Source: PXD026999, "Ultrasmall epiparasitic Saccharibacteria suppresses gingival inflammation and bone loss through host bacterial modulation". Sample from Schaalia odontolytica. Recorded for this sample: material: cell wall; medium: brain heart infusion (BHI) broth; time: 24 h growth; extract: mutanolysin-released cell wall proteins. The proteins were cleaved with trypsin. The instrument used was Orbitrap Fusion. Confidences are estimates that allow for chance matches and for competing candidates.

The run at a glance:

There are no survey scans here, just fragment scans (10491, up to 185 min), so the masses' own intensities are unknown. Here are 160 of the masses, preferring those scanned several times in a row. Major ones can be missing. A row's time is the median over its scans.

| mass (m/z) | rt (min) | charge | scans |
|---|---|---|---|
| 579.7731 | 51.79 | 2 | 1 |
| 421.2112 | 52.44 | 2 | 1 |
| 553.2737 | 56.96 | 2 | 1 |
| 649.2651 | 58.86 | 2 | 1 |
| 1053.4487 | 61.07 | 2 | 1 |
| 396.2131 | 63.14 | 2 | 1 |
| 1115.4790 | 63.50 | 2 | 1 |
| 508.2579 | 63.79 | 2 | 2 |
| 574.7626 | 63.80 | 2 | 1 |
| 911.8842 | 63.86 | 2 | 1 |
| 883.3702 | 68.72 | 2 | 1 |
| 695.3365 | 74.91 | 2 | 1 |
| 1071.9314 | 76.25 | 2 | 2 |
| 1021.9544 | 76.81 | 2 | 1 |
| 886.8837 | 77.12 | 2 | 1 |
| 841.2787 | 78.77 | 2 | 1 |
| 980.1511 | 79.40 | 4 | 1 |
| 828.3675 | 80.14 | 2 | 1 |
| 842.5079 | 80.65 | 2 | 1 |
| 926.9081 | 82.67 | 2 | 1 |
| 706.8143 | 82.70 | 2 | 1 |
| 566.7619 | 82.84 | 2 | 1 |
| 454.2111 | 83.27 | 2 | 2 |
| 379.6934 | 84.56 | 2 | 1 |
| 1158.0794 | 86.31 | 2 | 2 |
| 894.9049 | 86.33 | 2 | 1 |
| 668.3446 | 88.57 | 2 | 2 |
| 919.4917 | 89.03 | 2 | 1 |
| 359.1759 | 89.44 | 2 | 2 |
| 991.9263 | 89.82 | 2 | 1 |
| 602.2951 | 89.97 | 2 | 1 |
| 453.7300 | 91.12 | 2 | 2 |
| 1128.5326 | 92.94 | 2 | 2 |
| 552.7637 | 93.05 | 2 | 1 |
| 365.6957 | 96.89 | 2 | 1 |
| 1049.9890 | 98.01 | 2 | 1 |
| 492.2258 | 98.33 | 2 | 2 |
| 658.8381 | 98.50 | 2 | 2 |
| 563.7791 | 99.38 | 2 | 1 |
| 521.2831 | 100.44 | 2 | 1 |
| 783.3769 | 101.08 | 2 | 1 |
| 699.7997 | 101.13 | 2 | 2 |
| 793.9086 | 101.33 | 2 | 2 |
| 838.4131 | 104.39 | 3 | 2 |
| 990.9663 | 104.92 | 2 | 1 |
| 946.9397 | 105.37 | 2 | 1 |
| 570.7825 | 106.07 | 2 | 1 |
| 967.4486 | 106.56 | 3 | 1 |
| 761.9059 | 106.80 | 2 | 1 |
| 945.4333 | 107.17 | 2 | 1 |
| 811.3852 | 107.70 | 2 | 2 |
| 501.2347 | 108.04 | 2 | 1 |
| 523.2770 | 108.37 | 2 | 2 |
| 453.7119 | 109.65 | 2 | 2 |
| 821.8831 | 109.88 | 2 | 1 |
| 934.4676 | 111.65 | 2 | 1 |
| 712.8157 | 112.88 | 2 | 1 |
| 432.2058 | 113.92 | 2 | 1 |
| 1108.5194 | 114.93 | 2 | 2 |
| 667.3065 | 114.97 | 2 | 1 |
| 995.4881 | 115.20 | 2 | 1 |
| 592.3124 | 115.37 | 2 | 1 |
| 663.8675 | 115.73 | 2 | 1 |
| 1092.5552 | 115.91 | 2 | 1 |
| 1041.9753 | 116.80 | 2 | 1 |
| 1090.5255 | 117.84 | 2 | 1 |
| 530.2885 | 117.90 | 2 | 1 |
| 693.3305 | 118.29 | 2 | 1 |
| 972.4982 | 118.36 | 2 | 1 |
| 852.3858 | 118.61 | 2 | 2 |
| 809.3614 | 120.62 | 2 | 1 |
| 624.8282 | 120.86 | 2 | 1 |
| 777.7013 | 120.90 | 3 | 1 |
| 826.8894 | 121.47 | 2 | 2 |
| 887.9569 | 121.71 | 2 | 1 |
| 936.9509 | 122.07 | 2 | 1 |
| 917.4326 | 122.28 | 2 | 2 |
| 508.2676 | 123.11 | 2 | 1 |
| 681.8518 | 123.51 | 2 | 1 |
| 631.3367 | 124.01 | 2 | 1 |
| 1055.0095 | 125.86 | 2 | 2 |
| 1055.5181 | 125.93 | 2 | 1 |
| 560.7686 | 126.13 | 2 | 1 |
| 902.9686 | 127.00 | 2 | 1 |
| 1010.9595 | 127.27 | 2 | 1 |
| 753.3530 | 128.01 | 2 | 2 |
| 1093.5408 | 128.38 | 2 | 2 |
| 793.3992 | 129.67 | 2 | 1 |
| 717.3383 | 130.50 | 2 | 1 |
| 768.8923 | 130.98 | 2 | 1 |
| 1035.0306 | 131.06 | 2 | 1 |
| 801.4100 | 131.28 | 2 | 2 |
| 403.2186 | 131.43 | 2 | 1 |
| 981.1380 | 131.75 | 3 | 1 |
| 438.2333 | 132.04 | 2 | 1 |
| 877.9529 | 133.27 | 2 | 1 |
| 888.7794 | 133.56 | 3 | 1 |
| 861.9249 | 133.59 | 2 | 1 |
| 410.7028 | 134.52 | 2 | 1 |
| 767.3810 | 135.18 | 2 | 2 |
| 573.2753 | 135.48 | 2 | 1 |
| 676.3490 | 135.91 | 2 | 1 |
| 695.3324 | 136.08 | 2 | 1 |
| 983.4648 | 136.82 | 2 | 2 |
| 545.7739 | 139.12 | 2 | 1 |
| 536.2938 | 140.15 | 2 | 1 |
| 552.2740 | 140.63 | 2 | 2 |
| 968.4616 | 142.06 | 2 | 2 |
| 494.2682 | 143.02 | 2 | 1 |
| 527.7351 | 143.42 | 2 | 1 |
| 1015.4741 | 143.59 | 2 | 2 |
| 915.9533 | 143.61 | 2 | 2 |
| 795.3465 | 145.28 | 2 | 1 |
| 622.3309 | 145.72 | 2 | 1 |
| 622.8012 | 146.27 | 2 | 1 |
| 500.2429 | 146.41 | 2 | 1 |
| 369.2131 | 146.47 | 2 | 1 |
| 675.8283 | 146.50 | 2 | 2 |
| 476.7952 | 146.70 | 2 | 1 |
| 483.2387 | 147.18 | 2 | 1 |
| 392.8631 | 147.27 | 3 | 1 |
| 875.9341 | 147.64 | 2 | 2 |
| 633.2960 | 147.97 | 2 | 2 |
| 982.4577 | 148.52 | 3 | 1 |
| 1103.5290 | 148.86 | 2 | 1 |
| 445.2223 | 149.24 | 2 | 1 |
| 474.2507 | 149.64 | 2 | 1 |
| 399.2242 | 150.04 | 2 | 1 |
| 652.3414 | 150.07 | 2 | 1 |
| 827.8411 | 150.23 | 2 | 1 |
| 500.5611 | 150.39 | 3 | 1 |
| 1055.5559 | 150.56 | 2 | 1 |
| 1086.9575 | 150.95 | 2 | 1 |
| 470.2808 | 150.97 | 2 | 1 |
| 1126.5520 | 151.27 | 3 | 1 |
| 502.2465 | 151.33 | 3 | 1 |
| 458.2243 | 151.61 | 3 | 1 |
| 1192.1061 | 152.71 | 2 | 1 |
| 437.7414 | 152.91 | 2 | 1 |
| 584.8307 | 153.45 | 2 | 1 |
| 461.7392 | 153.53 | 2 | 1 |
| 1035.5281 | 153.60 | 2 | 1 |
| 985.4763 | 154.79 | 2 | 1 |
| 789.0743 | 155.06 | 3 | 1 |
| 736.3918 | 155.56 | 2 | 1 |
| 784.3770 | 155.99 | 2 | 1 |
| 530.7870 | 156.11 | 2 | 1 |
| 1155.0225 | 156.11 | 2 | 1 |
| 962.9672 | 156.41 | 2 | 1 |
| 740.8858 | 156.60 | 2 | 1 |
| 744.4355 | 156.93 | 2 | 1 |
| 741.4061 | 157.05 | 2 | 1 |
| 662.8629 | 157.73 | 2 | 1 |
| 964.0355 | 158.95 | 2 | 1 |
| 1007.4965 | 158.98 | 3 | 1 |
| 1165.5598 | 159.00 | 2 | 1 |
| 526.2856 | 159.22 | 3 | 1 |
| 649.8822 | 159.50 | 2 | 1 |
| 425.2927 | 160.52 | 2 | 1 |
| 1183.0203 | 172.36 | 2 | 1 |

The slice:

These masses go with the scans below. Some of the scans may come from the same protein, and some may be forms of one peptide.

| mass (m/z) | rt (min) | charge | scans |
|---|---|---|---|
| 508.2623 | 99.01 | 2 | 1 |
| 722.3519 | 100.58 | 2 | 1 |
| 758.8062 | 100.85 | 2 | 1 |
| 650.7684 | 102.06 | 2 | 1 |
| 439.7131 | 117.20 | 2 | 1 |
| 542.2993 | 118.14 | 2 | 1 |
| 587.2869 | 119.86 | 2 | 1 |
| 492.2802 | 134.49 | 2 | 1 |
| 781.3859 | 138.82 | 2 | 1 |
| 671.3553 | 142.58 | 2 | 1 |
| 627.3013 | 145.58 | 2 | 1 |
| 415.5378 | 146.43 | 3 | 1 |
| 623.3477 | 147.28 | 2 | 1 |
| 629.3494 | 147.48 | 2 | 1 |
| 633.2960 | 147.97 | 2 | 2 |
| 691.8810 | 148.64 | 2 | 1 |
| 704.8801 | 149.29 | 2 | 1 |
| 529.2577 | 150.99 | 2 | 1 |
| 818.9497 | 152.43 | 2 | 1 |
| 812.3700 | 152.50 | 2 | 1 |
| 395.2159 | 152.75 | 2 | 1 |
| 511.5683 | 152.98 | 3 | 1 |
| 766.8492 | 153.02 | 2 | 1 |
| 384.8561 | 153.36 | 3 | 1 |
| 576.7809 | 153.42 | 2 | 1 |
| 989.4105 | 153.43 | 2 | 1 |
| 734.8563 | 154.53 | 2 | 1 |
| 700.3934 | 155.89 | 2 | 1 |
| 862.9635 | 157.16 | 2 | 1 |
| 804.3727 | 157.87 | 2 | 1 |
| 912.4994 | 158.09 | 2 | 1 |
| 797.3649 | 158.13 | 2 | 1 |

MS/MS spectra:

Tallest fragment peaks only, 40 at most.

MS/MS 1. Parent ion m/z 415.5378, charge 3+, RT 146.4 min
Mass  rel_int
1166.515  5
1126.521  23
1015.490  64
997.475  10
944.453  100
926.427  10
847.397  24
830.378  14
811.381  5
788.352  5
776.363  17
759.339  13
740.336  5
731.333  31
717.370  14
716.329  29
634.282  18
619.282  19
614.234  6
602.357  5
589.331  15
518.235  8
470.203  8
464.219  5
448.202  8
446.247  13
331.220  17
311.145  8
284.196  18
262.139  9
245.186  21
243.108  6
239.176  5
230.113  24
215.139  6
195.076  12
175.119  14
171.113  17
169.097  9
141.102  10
Annotation:
mz,ion
141.102,int. AP-CO
169.097,int. AP
175.119,y1
230.113,b2
331.220,y2
446.247,y3
464.219,y9-NH3 2+
759.339,y7-NH3
776.363,y7
830.378,y8-NH3
847.397,y8
944.453,y9
997.475,y10-H2O
1015.490,y10
1126.521,y11-NH3
Proposed peptide: TQAPASGADDRR
Est. probability: 0.99
Source protein: Fe-S cluster assembly protein SufB (APY09_07420, A0A0V8RQE3)

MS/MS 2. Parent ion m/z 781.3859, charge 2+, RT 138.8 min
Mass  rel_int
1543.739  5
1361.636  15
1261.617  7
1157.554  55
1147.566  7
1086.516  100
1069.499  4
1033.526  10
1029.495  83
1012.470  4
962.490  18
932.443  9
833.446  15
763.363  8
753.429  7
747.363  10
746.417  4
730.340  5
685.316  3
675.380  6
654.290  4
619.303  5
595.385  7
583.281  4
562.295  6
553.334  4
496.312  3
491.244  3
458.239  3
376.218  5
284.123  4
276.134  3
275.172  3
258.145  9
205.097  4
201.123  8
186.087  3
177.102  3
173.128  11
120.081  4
Annotation:
mz,ion
120.081,immonium F
173.128,a2
177.102,int. GF-CO
186.087,int. GQ
201.123,b2
205.097,int. GF
258.145,b3
275.172,y3
276.134,int. GFA
376.218,y4
458.239,b5-H2O
491.244,y5
619.303,y6
730.340,y7-NH3
747.363,y7
932.443,y9
1012.470,y10-NH3
1029.495,y10
1069.499,y11-NH3
1086.516,y11
1157.554,y12
1361.636,y14
Proposed peptide: SIGFAGPGQQQDTGAK
Est. probability: 0.99
Source protein: Fe-S cluster assembly protein SufB (APY09_07420, A0A0V8RQE3)

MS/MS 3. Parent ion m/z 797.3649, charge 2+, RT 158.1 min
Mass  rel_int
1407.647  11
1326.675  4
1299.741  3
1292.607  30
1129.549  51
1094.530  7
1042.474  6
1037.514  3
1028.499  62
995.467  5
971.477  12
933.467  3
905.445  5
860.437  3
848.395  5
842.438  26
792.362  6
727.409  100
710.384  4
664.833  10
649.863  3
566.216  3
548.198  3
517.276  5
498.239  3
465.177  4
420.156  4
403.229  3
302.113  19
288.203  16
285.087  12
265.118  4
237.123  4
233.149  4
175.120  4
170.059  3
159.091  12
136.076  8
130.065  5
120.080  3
Annotation:
mz,ion
136.076,immonium Y
159.091,immonium W
175.120,y1
237.123,int. YT-CO
265.118,int. YT
288.203,y2
302.113,b2
403.229,y3
465.177,b3
517.276,y4
566.216,b4
710.384,y6-NH3
727.409,y6
842.438,y7
971.477,y8
1028.499,y9
1129.549,y10
1292.607,y11
1407.647,y12
Proposed peptide: WDYTGEDPLNDLR
Est. probability: 0.99
Source protein: Proteasome accessory factor PafA2 (APY09_07610, A0A0V8RQE9)

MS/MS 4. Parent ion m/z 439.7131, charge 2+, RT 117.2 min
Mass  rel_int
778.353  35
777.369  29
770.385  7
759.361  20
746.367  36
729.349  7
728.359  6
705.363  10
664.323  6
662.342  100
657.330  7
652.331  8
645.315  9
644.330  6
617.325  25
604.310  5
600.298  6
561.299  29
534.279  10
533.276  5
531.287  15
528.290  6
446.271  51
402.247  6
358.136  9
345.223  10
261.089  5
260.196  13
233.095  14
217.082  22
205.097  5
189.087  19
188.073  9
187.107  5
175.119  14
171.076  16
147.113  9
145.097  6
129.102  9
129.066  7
Annotation:
mz,ion
175.119,y1
189.087,a2
217.082,b2
345.223,y3
446.271,y4
561.299,y5
644.330,y6-H2O
645.315,y6-NH3
662.342,y6
759.361,y7-H2O
777.369,y7
Proposed peptide: TDTDTGLR
Est. probability: 0.99
Source protein: Fe-S cluster assembly protein SufB (APY09_07420, A0A0V8RQE3)

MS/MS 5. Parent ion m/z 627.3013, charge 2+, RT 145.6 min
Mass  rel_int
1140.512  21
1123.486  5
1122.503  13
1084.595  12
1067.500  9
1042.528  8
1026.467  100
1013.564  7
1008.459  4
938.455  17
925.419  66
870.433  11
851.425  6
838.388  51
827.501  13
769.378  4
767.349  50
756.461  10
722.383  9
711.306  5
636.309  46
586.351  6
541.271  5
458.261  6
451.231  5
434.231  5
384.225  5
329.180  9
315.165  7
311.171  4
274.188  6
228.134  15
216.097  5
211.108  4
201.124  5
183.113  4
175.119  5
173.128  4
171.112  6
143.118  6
Annotation:
mz,ion
175.119,y1
211.108,b2-NH3
216.097,int. NT
228.134,b2
311.171,b3-H2O
329.180,b3
451.231,y3
636.309,y5
767.349,y6
838.388,y7
925.419,y8
1008.459,y9-H2O
1026.467,y9
1122.503,y10-H2O
1123.486,y10-NH3
1140.512,y10
Proposed peptide: INTSAMGQFER
Est. probability: 0.99
Source protein: Fe-S cluster assembly protein SufB (APY09_07420, A0A0V8RQE3)

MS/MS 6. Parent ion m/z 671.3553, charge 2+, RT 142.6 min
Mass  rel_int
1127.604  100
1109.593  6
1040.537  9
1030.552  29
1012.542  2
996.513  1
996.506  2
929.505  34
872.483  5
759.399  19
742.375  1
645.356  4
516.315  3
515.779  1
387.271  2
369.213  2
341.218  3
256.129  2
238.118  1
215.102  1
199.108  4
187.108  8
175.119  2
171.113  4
Annotation:
mz,ion
171.113,int. GI
175.119,y1
187.108,a2
199.108,int. PT
215.102,b2
238.118,int. PTG-H2O
256.129,int. PTG
369.213,int. PTGI
387.271,y3
515.779,y9 2+
516.315,y4
645.356,y5
742.375,y6-NH3
759.399,y6
872.483,y7
929.505,y8
1012.542,y9-H2O
1030.552,y9
1109.593,y10-H2O
1127.604,y10
Proposed peptide: DVPTGINEEIVR
Est. probability: 0.99
Source protein: Fe-S cluster assembly protein SufB (APY09_07420, A0A0V8RQE3)

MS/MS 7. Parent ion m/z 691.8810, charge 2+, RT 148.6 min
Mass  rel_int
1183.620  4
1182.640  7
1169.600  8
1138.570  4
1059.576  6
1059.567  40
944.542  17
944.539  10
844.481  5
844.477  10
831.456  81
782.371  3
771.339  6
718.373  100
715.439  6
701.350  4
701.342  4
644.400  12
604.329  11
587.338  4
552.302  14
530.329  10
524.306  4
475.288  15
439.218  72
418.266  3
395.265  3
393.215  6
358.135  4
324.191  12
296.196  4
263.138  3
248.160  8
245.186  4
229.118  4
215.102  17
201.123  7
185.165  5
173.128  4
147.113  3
Annotation:
mz,ion
147.113,y1
201.123,int. DL-CO
215.102,int. VD
229.118,int. DL
248.160,y2
296.196,a3
324.191,b3
358.135,int. NEGG
418.266,y4
439.218,b4
475.288,y5
524.306,a5
552.302,b5
604.329,y6
701.350,y7-NH3
718.373,y7
831.456,y8
944.542,y9
1059.567,y10
Proposed peptide: [Gln->pyro-Glu]-QIVDLINEGGITK
Est. probability: 0.99
Source protein: Ketol-acid reductoisomerase (NADP(+)) (ilvC, A0A0V8RR97)

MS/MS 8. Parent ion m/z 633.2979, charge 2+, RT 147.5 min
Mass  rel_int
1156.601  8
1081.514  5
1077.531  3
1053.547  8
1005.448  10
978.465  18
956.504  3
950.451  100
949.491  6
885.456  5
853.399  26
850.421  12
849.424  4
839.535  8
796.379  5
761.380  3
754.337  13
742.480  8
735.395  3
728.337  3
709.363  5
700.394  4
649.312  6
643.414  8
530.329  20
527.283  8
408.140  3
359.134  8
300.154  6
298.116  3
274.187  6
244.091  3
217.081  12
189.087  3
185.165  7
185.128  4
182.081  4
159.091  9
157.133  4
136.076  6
Annotation:
mz,ion
189.087,a2
217.081,b2
649.312,y5
796.379,y6
853.399,y7
950.451,y8
Proposed peptide: SEVPGFQMSQR
Est. probability: 0.70
Source protein: Proteasome accessory factor PafA2 (APY09_07610, A0A0V8RQE9), if the peptide is right

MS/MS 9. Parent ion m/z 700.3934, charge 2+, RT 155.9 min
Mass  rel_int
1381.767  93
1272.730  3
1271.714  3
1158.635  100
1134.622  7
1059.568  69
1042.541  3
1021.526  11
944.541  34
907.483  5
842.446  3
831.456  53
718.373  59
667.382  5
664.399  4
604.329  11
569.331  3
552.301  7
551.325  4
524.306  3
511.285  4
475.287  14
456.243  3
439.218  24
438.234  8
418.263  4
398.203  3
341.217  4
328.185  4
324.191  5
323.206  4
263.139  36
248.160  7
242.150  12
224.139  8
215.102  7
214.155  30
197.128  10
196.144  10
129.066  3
Compared with scan 7, this peptide measures about 17.02 Da heavier. Shared peaks include that scan's y2, y4, y5, y6, y7, y8, y9 and y10. Shifted by that mass: scan 7's b3 to 341.217, b4 to 456.243, b5 to 569.331.
Annotation:
mz,ion
214.155,a2
215.102,int. VD
224.139,b2-H2O
242.150,b2
248.160,y2
323.206,b3-H2O
324.191,b3-NH3
328.185,int. IVD
341.217,b3
418.263,y4
438.234,b4-H2O
439.218,b4-NH3
456.243,b4
475.287,y5
552.301,b5-NH3
569.331,b5
604.329,y6
664.399,b6-H2O
718.373,y7
831.456,y8
907.483,b8-H2O
944.541,y9
1021.526,b10-H2O
1042.541,y10-NH3
1059.568,y10
1134.622,b11-H2O
1158.635,y11
1271.714,y12
Proposed peptide: QIVDLINEGGITK
Est. probability: 0.99
Source protein: Ketol-acid reductoisomerase (NADP(+)) (ilvC, A0A0V8RR97)

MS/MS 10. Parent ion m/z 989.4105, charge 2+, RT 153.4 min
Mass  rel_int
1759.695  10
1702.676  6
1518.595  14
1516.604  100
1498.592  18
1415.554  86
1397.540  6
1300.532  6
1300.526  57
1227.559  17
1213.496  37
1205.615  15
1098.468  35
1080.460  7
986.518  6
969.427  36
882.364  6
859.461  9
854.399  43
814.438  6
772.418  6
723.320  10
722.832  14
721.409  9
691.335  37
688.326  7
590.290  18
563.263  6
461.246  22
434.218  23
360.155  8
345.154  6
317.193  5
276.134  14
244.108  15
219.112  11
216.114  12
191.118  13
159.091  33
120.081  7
Annotation:
mz,ion
120.081,immonium F
159.091,immonium W
191.118,a2
216.114,int. GW-CO
219.112,b2
244.108,int. GW
276.134,b3
317.193,y3
345.154,int. GWT
461.246,y5
563.263,b5
590.290,y6
691.335,y7
854.399,y8
969.427,y9
1080.460,y10-H2O
1098.468,y10
1213.496,y11
1300.526,y12
1397.540,y13-H2O
1415.554,y13
1498.592,y14-H2O
1516.604,y14
1702.676,y15
1759.695,y16
Proposed peptide: AFGWTDSDEDYTEGSAAR
Est. probability: 0.99
Source protein: Ketol-acid reductoisomerase (NADP(+)) (ilvC, A0A0V8RR97)

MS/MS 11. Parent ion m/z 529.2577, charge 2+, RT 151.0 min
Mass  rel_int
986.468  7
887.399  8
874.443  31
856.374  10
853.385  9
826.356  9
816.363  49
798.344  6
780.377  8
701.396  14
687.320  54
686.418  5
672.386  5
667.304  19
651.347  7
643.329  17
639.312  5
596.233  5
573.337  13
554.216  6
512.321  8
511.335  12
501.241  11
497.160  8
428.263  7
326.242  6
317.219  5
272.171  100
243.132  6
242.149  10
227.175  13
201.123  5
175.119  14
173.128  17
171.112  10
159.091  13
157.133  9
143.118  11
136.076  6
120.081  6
Annotation:
mz,ion
143.118,int. GL-CO
159.091,immonium W
171.112,int. GL
175.119,y1
242.149,b3
243.132,int. LE
272.171,y2
501.241,y4
687.320,y5
798.344,y6-H2O
816.363,y6
986.468,y8
Proposed peptide: AGLEWNDPR
Est. probability: 0.99
Source protein: Proteasome accessory factor PafA2 (APY09_07610, A0A0V8RQE9)

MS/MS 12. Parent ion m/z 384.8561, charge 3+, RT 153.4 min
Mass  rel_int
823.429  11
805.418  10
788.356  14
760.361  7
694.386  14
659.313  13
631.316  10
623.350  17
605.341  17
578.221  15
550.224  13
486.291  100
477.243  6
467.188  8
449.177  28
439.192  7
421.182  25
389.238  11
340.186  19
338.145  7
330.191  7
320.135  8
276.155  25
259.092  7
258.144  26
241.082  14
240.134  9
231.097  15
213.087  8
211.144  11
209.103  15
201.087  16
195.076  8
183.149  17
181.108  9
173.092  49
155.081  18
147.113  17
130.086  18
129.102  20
Annotation:
mz,ion
129.102,y1-H2O
130.086,y1-NH3
147.113,y1
173.092,a2
181.108,int. AH-CO
183.149,int. PI-CO
201.087,b2
209.103,int. AH
211.144,int. PI
231.097,int. EE-CO
241.082,int. EE-H2O
258.144,y2-H2O
259.092,int. EE
276.155,y2
320.135,int. EAH-H2O
338.145,int. EAH
340.186,int. PIE
389.238,y3
467.188,int. EEAH
477.243,int. HPIE
486.291,y4
605.341,y5-H2O
623.350,y5
694.386,y6
805.418,y7-H2O
823.429,y7
Proposed peptide: AEEEAHPIEK
Est. probability: 0.99
Source protein: Ketol-acid reductoisomerase (NADP(+)) (ilvC, A0A0V8RR97)

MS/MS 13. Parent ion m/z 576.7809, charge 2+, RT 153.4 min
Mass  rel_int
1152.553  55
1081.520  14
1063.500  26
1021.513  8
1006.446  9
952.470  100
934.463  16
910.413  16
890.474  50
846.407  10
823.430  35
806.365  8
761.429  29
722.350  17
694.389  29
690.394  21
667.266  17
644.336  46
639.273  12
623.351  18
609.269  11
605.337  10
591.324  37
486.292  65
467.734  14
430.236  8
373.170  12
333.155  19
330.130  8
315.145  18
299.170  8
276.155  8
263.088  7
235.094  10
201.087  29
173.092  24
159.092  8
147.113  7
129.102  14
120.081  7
Same neutral mass as scan 12, in a different charge state and at about the same time. Shared peaks include scan 12's b2, y1, y2, y4, y5, y6 and y7.
Annotation:
mz,ion
129.102,y1-H2O
147.113,y1
173.092,a2
201.087,b2
276.155,y2
330.130,b3
467.734,y8-H2O 2+
486.292,y4
605.337,y5-H2O
623.351,y5
639.273,a6
667.266,b6
694.389,y6
823.430,y7
934.463,y8-H2O
952.470,y8
1006.446,b9
1063.500,y9-H2O
1081.520,y9
1152.553,p
Proposed peptide: AEEEAHPIEK
Est. probability: 0.99
Source protein: Ketol-acid reductoisomerase (NADP(+)) (ilvC, A0A0V8RR97)

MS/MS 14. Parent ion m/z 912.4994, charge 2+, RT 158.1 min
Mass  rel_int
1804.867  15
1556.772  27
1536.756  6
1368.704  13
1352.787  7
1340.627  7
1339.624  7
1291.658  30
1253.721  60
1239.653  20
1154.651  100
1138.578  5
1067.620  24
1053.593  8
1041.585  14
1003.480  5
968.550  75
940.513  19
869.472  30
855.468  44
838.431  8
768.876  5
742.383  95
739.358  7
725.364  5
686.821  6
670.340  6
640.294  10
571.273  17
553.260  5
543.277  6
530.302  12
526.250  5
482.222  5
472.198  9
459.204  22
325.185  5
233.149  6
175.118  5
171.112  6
Annotation:
mz,ion
171.112,b2
175.118,y1
472.198,b5
530.302,y4
543.277,a6
553.260,b6-H2O
571.273,b6
670.340,b7
739.358,b8-H2O
742.383,y6
838.431,b9-H2O
855.468,y7
968.550,y8
1067.620,y9
1154.651,y10
1253.721,y11
1352.787,y12
Proposed peptide: VAEGDVVSVLLPDQVQR
Est. probability: 0.99
Source protein: Ketol-acid reductoisomerase (NADP(+)) (ilvC, A0A0V8RR97)

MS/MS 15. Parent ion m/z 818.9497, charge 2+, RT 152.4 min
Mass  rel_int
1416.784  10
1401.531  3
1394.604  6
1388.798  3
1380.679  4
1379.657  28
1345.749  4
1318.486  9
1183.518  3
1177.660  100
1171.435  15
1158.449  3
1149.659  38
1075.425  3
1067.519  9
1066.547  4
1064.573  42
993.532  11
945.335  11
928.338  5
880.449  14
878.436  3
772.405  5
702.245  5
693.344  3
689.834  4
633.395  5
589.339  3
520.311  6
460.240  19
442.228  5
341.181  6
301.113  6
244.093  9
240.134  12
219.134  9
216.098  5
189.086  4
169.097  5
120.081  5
Annotation:
mz,ion
169.097,int. PA
240.134,int. PAA
341.181,int. PAAT
442.228,y5-H2O
460.240,y5
589.339,b11 2+
880.449,b8
993.532,b9
1064.573,b10
1149.659,a11
1177.660,b11
1345.749,b13
1388.798,a14
1416.784,b14
Proposed peptide: VARPTPEELALPAATT
Est. probability: 0.90
Source protein: Proteasome accessory factor PafA2 (APY09_07610, A0A0V8RQE9)

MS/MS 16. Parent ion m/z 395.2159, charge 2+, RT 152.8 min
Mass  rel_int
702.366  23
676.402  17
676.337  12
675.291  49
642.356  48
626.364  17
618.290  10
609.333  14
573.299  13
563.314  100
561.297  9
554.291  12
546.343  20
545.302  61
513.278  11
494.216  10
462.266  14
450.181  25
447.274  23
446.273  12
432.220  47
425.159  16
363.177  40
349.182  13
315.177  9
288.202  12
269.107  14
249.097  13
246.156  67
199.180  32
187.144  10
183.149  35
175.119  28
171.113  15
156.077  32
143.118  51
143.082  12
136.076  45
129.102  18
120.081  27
Annotation:
mz,ion
120.081,immonium F
175.119,y1
246.156,y2
432.220,y4
545.302,y5
642.356,y6
Proposed peptide: FPIADAR
Est. probability: 0.99
Source protein: Proteasome accessory factor PafA2 (APY09_07610, A0A0V8RQE9)

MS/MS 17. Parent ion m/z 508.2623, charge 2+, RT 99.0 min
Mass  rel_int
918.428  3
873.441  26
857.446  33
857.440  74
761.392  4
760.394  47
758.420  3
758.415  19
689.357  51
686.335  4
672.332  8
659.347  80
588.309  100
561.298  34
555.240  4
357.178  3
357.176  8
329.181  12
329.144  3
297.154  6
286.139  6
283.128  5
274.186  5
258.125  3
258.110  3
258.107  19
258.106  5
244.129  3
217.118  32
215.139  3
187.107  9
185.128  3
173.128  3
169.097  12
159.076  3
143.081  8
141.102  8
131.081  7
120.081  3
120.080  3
Annotation:
mz,ion
143.081,b2
258.107,b3
286.139,int. ADV
329.181,a4
357.176,b4
588.309,y5
659.347,y6
758.415,y7
873.441,y8
Proposed peptide: AADVAPTNTR
Est. probability: 0.80
Source protein: Proteasome accessory factor PafA2 (APY09_07610, A0A0V8RQE9), if the peptide is right

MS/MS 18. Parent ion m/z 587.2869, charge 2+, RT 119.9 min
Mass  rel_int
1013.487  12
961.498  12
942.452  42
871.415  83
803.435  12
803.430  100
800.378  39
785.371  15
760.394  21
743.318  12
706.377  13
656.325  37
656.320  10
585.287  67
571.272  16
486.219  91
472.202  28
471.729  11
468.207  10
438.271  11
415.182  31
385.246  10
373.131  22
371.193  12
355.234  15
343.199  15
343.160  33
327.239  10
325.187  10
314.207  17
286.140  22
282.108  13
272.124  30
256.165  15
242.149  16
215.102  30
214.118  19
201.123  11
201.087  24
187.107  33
Annotation:
mz,ion
187.107,a2
215.102,b2
242.149,int. AVA
272.124,int. AEA
286.140,b3
371.193,y4-H2O
415.182,b4
468.207,b5-H2O
486.219,b5
571.272,y6-H2O
585.287,b6
656.325,b7
785.371,b8
Proposed peptide: DVAEAVAEGDVV
Est. probability: 0.99
Source protein: Ketol-acid reductoisomerase (NADP(+)) (ilvC, A0A0V8RR97)

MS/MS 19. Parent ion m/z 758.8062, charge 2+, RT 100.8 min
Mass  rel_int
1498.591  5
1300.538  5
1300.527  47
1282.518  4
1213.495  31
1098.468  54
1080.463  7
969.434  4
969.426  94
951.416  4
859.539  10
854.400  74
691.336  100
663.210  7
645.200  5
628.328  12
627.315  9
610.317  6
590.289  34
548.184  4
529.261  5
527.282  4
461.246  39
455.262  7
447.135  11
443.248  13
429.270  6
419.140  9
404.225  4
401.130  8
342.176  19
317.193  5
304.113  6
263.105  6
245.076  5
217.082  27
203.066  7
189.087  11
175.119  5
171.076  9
Against scan 10, this peptide measures about 461.21 Da lighter. Recurring here: that scan's y5, y6, y7, y8, y9, y10, y11 and y12.
Annotation:
mz,ion
175.119,y1
189.087,a2
203.066,int. DS
217.082,b2
245.076,int. DE
304.113,b3
317.193,y3
401.130,b4-H2O
404.225,y4
419.140,b4
447.135,int. DSDE
461.246,y5
548.184,b5
590.289,y6
645.200,b6-H2O
663.210,b6
691.336,y7
854.400,y8
951.416,y9-H2O
969.426,y9
1080.463,y10-H2O
1098.468,y10
1213.495,y11
1282.518,y12-H2O
1300.527,y12
Proposed peptide: TDSDEDYTEGSAAR
Est. probability: 0.99
Source protein: Ketol-acid reductoisomerase (NADP(+)) (ilvC, A0A0V8RR97)

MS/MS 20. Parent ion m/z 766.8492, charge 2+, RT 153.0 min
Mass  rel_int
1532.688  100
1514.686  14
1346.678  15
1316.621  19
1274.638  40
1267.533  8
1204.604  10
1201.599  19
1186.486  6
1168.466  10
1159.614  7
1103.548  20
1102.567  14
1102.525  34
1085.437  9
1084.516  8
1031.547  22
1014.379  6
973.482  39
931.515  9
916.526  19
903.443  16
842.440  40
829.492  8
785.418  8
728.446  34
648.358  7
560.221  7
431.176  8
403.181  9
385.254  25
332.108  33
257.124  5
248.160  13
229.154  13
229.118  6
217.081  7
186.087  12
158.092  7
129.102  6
Annotation:
mz,ion
129.102,y1-H2O
217.081,b2
229.118,int. VE
248.160,y2
332.108,b3
403.181,a4
431.176,b4
560.221,b5
648.358,y6
785.418,y7
842.440,y8
973.482,y9
1014.379,b9
1084.516,y10-H2O
1085.437,b10
1102.525,y10
1168.466,b11-H2O
1186.486,b11
1201.599,y11
1267.533,b12-H2O
1316.621,y12
1532.688,p
Proposed peptide: TDDVEMGHEATVTK
Est. probability: 0.99
Source protein: Fe-S cluster assembly protein SufB (APY09_07420, A0A0V8RQE3)

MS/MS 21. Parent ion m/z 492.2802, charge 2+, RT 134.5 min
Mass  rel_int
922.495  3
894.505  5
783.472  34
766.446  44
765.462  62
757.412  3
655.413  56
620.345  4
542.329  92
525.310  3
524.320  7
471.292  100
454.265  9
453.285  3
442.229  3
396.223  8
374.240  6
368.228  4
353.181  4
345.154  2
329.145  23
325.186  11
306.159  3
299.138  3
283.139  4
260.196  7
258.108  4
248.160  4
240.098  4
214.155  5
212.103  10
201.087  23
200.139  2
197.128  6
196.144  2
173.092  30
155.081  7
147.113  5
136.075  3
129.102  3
Annotation:
mz,ion
129.102,y1-H2O
147.113,y1
173.092,a2
201.087,b2
212.103,int. PN
240.098,int. EQ-H2O
258.108,int. EQ
260.196,y2
283.139,int. APN
325.186,int. PNL
329.145,b3
374.240,y3
396.223,int. IAPN
442.229,b4
453.285,y4-H2O
454.265,y4-NH3
471.292,y4
542.329,y5
655.413,y6
766.446,y7-NH3
783.472,y7
894.505,y8-H2O
Proposed peptide: AEQIAPNLK
Est. probability: 0.99
Source protein: Ketol-acid reductoisomerase (NADP(+)) (ilvC, A0A0V8RR97)

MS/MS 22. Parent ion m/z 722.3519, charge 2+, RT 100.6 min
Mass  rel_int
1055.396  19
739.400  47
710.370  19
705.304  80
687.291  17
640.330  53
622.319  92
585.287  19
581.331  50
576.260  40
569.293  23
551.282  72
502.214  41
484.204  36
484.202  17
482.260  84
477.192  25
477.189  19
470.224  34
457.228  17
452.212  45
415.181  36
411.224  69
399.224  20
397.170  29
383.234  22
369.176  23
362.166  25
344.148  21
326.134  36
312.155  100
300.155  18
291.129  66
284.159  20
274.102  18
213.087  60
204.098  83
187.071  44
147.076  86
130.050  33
Annotation:
mz,ion
130.050,y1-NH3
147.076,y1
187.071,y2-NH3
204.098,y2
213.087,int. PD
274.102,y3-NH3
291.129,y3
300.155,int. AVE
312.155,int. PDV
326.134,int. EVD-H2O
344.148,int. EVD
362.166,y4
399.224,int. VAVE
411.224,int. PDVV
415.181,int. EVDA
452.212,b5-H2O
470.224,b5
477.192,y5
482.260,int. PDVVA
551.282,b6-H2O
569.293,b6
576.260,y6
581.331,int. PDVVAV
622.319,b7-H2O
640.330,b7
687.291,y7-H2O
705.304,y7
739.400,b8
Proposed peptide: GTPDVVAVEVDASGQ
Est. probability: 0.99
Source protein: Ketol-acid reductoisomerase (NADP(+)) (ilvC, A0A0V8RR97)

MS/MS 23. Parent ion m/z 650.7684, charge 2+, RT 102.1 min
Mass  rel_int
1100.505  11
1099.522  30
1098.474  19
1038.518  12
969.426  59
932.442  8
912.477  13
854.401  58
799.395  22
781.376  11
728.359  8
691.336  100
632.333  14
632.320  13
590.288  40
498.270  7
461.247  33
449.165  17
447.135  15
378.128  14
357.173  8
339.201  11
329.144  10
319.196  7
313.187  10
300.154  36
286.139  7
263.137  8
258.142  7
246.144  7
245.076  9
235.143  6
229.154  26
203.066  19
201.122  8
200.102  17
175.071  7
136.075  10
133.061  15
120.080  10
Against scan 19, this peptide measures about 216.08 Da lighter. The peaks in common include scan 19's y5, y6, y7, y8, y9 and y10. Shifted by that mass: scan 19's b4 to 203.066 (b2 here), b6 to 447.135 (b4 here).
Annotation:
mz,ion
136.075,immonium Y
175.071,a2
203.066,b2
245.076,int. DE
447.135,b4
461.247,y5
590.288,y6
691.336,y7
854.401,y8
969.426,y9
1098.474,y10
Proposed peptide: SDEDYTEGSAAR
Est. probability: 0.99
Source protein: Ketol-acid reductoisomerase (NADP(+)) (ilvC, A0A0V8RR97)

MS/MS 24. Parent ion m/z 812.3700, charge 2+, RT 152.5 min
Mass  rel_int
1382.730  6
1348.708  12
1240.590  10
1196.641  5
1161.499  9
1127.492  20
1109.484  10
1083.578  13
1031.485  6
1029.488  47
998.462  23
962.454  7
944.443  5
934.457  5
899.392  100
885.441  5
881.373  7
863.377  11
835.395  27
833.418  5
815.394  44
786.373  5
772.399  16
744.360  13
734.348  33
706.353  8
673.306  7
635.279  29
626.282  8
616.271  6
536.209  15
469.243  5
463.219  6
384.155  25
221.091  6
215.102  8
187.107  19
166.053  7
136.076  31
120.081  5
Annotation:
mz,ion
136.076,immonium Y
166.053,y1
187.107,int. DV-CO
215.102,int. DV
221.091,b2
384.155,b3
463.219,int. GYIE
536.209,int. PEGHD
616.271,y5
626.282,b5
635.279,int. PEGHDV
835.395,y8-CH4SO
881.373,y8-H2O
899.392,y8
934.457,y9-CH4SO
998.462,y9
1109.484,y10-H2O
1127.492,y10
1240.590,y11
Proposed peptide: YGYIEVPEGHDVVM[Oxidation]
Est. probability: 0.98
Source protein: Ketol-acid reductoisomerase (NADP(+)) (ilvC, A0A0V8RR97)

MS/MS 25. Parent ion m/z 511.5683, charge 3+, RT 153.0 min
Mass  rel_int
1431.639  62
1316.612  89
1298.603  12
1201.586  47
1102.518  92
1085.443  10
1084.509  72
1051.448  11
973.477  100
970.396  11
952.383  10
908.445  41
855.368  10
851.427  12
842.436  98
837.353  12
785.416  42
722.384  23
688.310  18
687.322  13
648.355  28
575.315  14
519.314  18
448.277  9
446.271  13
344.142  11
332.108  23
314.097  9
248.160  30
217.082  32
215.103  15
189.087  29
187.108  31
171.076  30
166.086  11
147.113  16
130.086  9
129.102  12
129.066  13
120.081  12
The same neutral mass as scan 20, at another charge and at about the same time. Recurring here: that scan's y2, y6, y7, y8, y9, y10, y11 and y12.
Annotation:
mz,ion
129.102,y1-H2O
130.086,y1-NH3
147.113,y1
187.108,int. DV-CO
189.087,a2
215.103,int. DV
217.082,b2
248.160,y2
314.097,b3-H2O
332.108,b3
344.142,int. DVE
448.277,y4
519.314,y5
648.355,y6
785.416,y7
842.436,y8
973.477,y9
1084.509,y10-H2O
1102.518,y10
1201.586,y11
1298.603,y12-H2O
1316.612,y12
1431.639,y13
Proposed peptide: TDDVEMGHEATVTK
Est. probability: 0.99
Source protein: Fe-S cluster assembly protein SufB (APY09_07420, A0A0V8RQE3)

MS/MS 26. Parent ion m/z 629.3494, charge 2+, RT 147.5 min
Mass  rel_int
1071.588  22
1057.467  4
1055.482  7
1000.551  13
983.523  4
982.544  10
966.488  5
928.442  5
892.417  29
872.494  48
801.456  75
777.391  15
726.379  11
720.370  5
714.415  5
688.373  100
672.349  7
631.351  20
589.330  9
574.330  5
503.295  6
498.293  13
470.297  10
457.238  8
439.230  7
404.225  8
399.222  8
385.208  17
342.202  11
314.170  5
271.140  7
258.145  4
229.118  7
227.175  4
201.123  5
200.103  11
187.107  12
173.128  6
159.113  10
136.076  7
Annotation:
mz,ion
159.113,a2
187.107,b2
200.103,int. AQ
258.145,b3
271.140,int. AQA
404.225,y4
439.230,b5-H2O
457.238,b5
503.295,y5
574.330,y6
631.351,y7
688.373,y8
801.456,y9
872.494,y10
983.523,y11-NH3
1000.551,y11
1071.588,y12
Proposed peptide: SVAQALGGAVGATR
Est. probability: 0.99
Source protein: Electron transfer flavoprotein subunit alpha/FixB family protein (FOC40_07215, A0A857A7U6)

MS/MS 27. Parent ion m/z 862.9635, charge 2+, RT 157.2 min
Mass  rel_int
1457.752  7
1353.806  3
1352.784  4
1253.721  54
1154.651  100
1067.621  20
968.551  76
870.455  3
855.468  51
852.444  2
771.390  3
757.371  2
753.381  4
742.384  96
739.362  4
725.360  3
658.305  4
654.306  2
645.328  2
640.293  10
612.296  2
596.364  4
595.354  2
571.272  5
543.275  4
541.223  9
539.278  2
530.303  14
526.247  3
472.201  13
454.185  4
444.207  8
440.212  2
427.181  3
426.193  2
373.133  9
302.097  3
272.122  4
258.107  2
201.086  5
Relative to scan 14, the neutral mass is about 99.07 Da lighter. Shared peaks include scan 14's y4, y6, y7, y8, y9, y10, y11 and y12. Shifted by that mass: scan 14's b5 to 373.133 (b4 here), b6 to 472.201 (b5 here), b7 to 571.272 (b6 here).
Annotation:
mz,ion
201.086,b2
258.107,b3
272.122,int. GDV
302.097,int. EGD
373.133,b4
440.212,int. PDQV
444.207,a5
472.201,b5
530.303,y4
543.275,a6
571.272,b6
640.293,b7-H2O
645.328,y5
658.305,b7
725.360,y6-NH3
739.362,b8-H2O
742.384,y6
757.371,b8
852.444,b9-H2O
855.468,y7
870.455,b9
968.551,y8
1067.621,y9
1154.651,y10
1253.721,y11
1352.784,y12
Proposed peptide: AEGDVVSVLLPDQVQR
Est. probability: 0.99
Source protein: Ketol-acid reductoisomerase (NADP(+)) (ilvC, A0A0V8RR97)

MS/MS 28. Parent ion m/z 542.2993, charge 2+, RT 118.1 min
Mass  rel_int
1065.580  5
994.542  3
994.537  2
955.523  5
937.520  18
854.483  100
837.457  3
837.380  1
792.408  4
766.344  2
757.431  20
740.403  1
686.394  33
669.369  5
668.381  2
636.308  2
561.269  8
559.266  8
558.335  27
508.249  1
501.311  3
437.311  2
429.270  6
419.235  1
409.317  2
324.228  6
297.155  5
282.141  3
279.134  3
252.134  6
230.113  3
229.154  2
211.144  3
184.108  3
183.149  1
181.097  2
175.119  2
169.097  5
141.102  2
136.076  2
Annotation:
mz,ion
141.102,int. PA-CO
169.097,int. PA
175.119,y1
230.113,b3
297.155,int. PAQ
419.235,y9-NH3 2+
501.311,y5
508.249,b6-H2O
558.335,y6
636.308,b8-H2O
669.369,y7-NH3
686.394,y7
740.403,y8-NH3
757.431,y8
837.457,y9-NH3
854.483,y9
937.520,y10-H2O
955.523,y10
994.542,y11-H2O
Proposed peptide: AGTPAQGAGVVR
Est. probability: 0.99
Source protein: Proteasome accessory factor PafA2 (APY09_07610, A0A0V8RQE9)

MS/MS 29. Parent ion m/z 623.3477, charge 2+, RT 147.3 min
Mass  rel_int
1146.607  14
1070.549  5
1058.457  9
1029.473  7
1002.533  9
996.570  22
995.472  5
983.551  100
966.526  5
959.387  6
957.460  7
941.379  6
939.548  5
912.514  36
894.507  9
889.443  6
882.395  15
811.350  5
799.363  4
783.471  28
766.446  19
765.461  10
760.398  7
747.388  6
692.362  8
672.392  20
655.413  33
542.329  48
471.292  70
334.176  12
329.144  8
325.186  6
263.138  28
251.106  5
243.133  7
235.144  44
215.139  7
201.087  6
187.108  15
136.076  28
Relative to scan 21, this peptide measures about 262.14 Da heavier. Recurring here: scan 21's y4, y5, y6 and y7.
Annotation:
mz,ion
136.076,immonium Y
201.087,int. AE
235.144,a2
263.138,b2
325.186,int. PNL
329.144,int. AEQ
334.176,b3
471.292,y4
542.329,y5
655.413,y6
766.446,y7-NH3
783.471,y7
894.507,y8-H2O
912.514,y8
966.526,y9-NH3
983.551,y9
1146.607,y10
Proposed peptide: VYAEQIAPNLK
Est. probability: 0.99
Source protein: Ketol-acid reductoisomerase (NADP(+)) (ilvC, A0A0V8RR97)

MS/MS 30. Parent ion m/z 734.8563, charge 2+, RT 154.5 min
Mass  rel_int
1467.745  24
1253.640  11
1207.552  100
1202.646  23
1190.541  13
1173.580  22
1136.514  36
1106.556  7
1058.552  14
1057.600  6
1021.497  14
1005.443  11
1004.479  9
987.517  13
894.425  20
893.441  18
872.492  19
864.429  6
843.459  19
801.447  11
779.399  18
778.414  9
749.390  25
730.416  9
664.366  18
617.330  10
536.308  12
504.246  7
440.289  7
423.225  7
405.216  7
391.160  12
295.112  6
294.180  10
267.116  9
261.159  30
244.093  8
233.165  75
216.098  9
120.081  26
Annotation:
mz,ion
120.081,immonium F
216.098,int. DQ-CO
233.165,a2
244.093,int. DQ
261.159,b2
294.180,y2
405.216,y3-H2O
423.225,y3
536.308,y4
664.366,y6
778.414,y7
893.441,y8
1004.479,y9-NH3
1021.497,y9
1136.514,y10
1190.541,y11-NH3
1207.552,y11
Proposed peptide: FIADQDNGALEFK picked at isotope +1
Est. probability: 0.90
Source protein: Ketol-acid reductoisomerase (NADP(+)) (ilvC, A0A0V8RR97)

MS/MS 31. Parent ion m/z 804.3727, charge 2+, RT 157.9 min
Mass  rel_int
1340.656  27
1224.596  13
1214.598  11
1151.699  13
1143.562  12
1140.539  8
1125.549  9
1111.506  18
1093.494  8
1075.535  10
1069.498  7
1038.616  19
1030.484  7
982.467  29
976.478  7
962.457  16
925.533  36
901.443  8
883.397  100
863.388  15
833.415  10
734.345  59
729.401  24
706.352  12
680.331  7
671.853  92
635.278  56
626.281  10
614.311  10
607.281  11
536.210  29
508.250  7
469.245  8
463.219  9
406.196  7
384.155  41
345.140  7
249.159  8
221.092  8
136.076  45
Compared with scan 24, the neutral mass is about 15.99 Da lighter. Shared peaks include scan 24's b2, b3 and b5. Moved by the same mass: scan 24's y8 to 883.397, y9 to 982.467, y10 to 1111.506, y11 to 1224.596.
Annotation:
mz,ion
136.076,immonium Y
221.092,b2
384.155,b3
406.196,int. YIE
463.219,y4
536.210,int. PEGHD
626.281,b5
635.278,int. PEGHDV
883.397,y8
982.467,y9
1093.494,y10-H2O
1111.506,y10
1224.596,y11
Proposed peptide: YGYIEVPEGHDVVM
Est. probability: 0.90
Source protein: Ketol-acid reductoisomerase (NADP(+)) (ilvC, A0A0V8RR97)

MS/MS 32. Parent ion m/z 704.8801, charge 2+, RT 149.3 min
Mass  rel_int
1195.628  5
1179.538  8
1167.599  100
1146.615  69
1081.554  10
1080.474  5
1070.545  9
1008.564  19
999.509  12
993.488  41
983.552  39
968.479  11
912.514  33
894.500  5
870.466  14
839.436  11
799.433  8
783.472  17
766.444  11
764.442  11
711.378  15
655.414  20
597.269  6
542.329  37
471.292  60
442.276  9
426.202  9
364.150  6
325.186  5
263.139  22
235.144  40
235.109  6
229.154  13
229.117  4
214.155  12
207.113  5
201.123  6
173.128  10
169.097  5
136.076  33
Against scan 29, this peptide measures about 163.06 Da heavier. Shared peaks include scan 29's y4, y5, y6, y7, y8, y9 and y10. Moved by the same mass: that scan's b2 to 426.202 (b3 here).
Annotation:
mz,ion
136.076,immonium Y
169.097,int. AP
207.113,int. YA-CO
235.109,int. YA
235.144,a2
263.139,b2
325.186,int. PNL
364.150,int. YAE
426.202,b3
471.292,y4
542.329,y5
655.414,y6
766.444,y7-NH3
783.472,y7
894.500,y8-H2O
912.514,y8
983.552,y9
1146.615,y10
Proposed peptide: YVYAEQIAPNLK
Est. probability: 0.99
Source protein: Ketol-acid reductoisomerase (NADP(+)) (ilvC, A0A0V8RR97)

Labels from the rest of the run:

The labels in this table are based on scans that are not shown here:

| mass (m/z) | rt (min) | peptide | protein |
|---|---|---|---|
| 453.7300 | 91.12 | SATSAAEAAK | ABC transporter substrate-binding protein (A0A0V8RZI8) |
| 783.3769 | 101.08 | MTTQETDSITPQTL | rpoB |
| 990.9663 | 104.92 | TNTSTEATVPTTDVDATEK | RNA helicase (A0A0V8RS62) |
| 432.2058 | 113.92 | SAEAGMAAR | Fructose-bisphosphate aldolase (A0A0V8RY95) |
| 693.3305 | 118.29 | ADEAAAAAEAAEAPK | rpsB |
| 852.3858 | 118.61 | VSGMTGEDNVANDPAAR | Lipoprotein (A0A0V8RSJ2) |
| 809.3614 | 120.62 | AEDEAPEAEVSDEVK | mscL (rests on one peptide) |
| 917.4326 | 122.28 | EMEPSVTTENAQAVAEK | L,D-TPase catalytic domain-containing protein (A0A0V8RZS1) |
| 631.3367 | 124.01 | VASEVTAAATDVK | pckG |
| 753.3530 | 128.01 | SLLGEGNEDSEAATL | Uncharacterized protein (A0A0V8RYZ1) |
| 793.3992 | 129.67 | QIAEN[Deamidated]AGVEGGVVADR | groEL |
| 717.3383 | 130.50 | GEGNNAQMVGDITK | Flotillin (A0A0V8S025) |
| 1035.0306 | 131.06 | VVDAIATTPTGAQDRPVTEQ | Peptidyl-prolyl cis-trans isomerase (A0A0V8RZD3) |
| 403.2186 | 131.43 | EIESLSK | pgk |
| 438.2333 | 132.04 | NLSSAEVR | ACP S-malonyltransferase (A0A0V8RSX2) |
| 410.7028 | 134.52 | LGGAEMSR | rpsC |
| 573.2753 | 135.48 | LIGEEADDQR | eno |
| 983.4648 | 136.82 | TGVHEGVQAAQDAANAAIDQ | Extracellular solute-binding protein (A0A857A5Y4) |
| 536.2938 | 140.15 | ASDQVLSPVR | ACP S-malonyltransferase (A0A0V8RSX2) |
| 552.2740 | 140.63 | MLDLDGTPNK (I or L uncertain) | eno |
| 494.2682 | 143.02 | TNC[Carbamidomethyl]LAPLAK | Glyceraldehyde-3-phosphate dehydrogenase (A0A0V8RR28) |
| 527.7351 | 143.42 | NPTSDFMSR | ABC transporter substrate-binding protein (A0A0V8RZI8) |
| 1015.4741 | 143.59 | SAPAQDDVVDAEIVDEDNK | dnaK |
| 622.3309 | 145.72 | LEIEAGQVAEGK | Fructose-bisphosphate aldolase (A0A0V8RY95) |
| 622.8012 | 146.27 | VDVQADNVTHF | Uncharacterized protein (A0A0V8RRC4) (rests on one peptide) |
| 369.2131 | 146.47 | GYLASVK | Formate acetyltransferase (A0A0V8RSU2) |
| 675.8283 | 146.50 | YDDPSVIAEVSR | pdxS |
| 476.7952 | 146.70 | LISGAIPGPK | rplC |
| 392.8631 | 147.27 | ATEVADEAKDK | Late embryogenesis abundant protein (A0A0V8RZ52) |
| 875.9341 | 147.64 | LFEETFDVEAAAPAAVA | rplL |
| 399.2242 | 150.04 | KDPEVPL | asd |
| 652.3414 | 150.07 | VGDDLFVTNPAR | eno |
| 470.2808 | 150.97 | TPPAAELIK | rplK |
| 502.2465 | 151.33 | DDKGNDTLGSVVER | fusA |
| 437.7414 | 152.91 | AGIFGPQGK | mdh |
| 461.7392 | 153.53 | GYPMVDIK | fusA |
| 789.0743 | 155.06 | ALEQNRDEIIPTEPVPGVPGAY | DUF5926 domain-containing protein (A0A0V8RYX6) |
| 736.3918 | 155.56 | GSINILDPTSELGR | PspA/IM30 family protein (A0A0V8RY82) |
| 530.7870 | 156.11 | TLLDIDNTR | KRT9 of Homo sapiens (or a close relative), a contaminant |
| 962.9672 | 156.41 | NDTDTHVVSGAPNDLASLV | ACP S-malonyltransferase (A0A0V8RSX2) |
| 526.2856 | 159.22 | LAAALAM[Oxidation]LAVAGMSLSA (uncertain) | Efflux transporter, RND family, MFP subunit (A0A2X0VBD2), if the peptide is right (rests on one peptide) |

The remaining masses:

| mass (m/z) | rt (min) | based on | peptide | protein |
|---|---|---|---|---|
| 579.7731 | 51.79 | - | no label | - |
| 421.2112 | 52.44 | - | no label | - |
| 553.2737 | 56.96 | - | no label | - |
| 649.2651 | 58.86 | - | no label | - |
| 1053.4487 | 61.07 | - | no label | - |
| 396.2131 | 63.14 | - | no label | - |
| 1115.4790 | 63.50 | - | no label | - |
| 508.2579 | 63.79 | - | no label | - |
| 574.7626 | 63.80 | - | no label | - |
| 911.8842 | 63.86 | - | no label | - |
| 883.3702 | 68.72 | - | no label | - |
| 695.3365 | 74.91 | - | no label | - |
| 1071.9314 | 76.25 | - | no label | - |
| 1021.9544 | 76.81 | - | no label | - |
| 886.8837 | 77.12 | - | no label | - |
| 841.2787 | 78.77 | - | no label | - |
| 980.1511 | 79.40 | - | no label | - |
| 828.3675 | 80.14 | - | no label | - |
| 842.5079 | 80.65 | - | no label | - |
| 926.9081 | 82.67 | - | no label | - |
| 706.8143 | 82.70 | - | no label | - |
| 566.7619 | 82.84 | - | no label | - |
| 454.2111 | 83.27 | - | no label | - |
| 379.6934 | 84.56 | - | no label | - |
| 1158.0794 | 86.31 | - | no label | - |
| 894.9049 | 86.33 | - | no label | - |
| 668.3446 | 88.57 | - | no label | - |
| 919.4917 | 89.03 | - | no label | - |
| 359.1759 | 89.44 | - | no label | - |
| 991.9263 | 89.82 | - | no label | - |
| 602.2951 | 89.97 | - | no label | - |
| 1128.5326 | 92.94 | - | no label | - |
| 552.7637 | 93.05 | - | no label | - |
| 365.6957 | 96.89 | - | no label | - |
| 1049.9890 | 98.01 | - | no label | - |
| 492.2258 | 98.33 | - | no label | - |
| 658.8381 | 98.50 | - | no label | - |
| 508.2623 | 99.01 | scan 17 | AADVAPTNTR (uncertain) | Proteasome accessory factor PafA2 (A0A0V8RQE9), if the peptide is right |
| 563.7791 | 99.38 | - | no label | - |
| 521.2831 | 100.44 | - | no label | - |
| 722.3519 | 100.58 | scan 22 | GTPDVVAVEVDASGQ | ilvC |
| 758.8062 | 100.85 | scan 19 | TDSDEDYTEGSAAR | ilvC |
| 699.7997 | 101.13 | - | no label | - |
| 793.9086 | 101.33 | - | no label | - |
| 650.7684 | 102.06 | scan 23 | SDEDYTEGSAAR | ilvC |
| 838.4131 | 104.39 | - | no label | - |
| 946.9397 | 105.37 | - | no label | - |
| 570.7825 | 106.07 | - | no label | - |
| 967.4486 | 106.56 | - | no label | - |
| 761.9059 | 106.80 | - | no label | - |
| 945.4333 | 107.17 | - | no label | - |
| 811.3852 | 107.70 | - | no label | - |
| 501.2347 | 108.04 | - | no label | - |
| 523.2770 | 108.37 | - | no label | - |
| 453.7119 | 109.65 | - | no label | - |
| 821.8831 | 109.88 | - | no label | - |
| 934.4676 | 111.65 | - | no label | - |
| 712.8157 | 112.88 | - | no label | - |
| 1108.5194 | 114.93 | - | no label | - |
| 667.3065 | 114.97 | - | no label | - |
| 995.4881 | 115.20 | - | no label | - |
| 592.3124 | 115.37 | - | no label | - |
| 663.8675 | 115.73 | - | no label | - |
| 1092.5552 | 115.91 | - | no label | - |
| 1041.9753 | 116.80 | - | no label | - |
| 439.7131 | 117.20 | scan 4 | TDTDTGLR | Fe-S cluster assembly protein SufB (A0A0V8RQE3) |
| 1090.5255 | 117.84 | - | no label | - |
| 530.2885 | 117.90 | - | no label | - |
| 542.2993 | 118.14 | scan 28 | AGTPAQGAGVVR | Proteasome accessory factor PafA2 (A0A0V8RQE9) |
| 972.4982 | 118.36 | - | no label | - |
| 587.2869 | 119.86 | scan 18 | DVAEAVAEGDVV | ilvC |
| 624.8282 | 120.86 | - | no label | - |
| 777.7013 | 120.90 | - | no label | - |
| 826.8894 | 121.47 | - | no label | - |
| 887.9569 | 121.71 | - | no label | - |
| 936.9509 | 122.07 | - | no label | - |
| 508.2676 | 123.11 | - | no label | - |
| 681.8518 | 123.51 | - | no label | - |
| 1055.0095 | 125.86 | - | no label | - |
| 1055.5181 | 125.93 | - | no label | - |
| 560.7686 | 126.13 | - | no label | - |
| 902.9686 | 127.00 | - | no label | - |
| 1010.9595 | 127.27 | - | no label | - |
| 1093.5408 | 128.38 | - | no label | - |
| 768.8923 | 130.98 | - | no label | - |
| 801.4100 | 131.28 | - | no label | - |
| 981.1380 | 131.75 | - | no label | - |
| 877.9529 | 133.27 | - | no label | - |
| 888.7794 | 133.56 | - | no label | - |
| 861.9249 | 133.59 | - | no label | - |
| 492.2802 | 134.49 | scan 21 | AEQIAPNLK | ilvC |
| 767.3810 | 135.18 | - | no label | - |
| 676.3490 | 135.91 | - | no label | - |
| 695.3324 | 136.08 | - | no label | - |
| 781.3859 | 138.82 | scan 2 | SIGFAGPGQQQDTGAK | Fe-S cluster assembly protein SufB (A0A0V8RQE3) |
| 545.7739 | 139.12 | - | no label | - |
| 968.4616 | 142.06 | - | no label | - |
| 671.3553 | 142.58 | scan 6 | DVPTGINEEIVR | Fe-S cluster assembly protein SufB (A0A0V8RQE3) |
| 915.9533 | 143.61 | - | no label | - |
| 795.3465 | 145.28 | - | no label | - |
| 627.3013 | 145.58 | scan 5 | INTSAMGQFER | Fe-S cluster assembly protein SufB (A0A0V8RQE3) |
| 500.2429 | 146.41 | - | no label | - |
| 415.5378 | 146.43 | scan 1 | TQAPASGADDRR | Fe-S cluster assembly protein SufB (A0A0V8RQE3) |
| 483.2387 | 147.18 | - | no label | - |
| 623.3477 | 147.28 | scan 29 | VYAEQIAPNLK | ilvC |
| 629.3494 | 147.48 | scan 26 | SVAQALGGAVGATR | Electron transfer flavoprotein subunit alpha/FixB family protein (A0A857A7U6) |
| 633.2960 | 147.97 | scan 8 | SEVPGFQMSQR (uncertain) | Proteasome accessory factor PafA2 (A0A0V8RQE9), if the peptide is right |
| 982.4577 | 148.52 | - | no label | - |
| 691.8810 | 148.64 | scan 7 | [Gln->pyro-Glu]-QIVDLINEGGITK | ilvC |
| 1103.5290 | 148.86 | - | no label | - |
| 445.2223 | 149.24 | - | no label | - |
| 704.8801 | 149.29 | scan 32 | YVYAEQIAPNLK | ilvC |
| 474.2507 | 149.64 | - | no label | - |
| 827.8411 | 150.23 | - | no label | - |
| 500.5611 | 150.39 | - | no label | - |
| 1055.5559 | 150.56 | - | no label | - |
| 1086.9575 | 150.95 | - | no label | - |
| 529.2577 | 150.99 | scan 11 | AGLEWNDPR | Proteasome accessory factor PafA2 (A0A0V8RQE9) |
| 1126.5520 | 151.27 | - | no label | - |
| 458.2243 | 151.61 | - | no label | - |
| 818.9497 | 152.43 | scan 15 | VARPTPEELALPAATT | Proteasome accessory factor PafA2 (A0A0V8RQE9) |
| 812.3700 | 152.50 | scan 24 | YGYIEVPEGHDVVM[Oxidation] | ilvC |
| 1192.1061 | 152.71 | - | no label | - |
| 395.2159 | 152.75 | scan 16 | FPIADAR | Proteasome accessory factor PafA2 (A0A0V8RQE9) |
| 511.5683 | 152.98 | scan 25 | TDDVEMGHEATVTK | Fe-S cluster assembly protein SufB (A0A0V8RQE3) |
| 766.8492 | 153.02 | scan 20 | TDDVEMGHEATVTK | Fe-S cluster assembly protein SufB (A0A0V8RQE3) |
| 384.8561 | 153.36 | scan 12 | AEEEAHPIEK | ilvC |
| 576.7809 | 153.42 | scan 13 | AEEEAHPIEK | ilvC |
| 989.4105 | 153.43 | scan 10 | AFGWTDSDEDYTEGSAAR | ilvC |
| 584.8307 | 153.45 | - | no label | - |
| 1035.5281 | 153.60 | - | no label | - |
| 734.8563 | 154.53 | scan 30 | FIADQDNGALEFK picked at isotope +1 | ilvC |
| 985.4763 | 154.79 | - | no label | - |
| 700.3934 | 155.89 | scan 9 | QIVDLINEGGITK | ilvC |
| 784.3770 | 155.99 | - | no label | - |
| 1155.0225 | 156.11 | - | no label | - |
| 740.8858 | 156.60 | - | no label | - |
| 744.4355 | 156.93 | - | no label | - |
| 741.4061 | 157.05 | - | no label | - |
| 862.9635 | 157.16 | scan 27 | AEGDVVSVLLPDQVQR | ilvC |
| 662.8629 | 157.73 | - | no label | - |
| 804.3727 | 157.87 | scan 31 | YGYIEVPEGHDVVM | ilvC |
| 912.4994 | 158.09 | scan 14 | VAEGDVVSVLLPDQVQR | ilvC |
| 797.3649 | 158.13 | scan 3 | WDYTGEDPLNDLR | Proteasome accessory factor PafA2 (A0A0V8RQE9) |
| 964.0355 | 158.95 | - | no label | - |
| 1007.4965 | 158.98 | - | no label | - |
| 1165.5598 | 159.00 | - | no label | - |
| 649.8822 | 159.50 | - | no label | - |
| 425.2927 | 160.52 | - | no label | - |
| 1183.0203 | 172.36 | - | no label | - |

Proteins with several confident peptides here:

- Scans 1, 2, 4, 5, 6, 20 and 25: 6 peptides of Fe-S cluster assembly protein SufB (APY09_07420, A0A0V8RQE3). These scans cover residues 2-13, 39-50, 160-167, 220-230, 331-346 and 412-425 of its 481 residues.
- Scans 3, 11, 15, 16 and 28: 5 peptides of Proteasome accessory factor PafA2 (APY09_07610, A0A0V8RQE9). These scans cover residues 42-66, 96-111, 405-413 and 495-501 of its 506 residues. Scans 8 and 17 may belong here too.
- Scans 7, 9, 10, 12, 13, 14, 18, 19, 21, 22, 23, 24, 27, 29, 30, 31 and 32: 14 peptides of Ketol-acid reductoisomerase (NADP(+)) (ilvC, A0A0V8RR97). These scans cover residues 66-99, 114-127, 146-160, 234-246, 291-303, 307-316 and 324-341 of its 341 residues.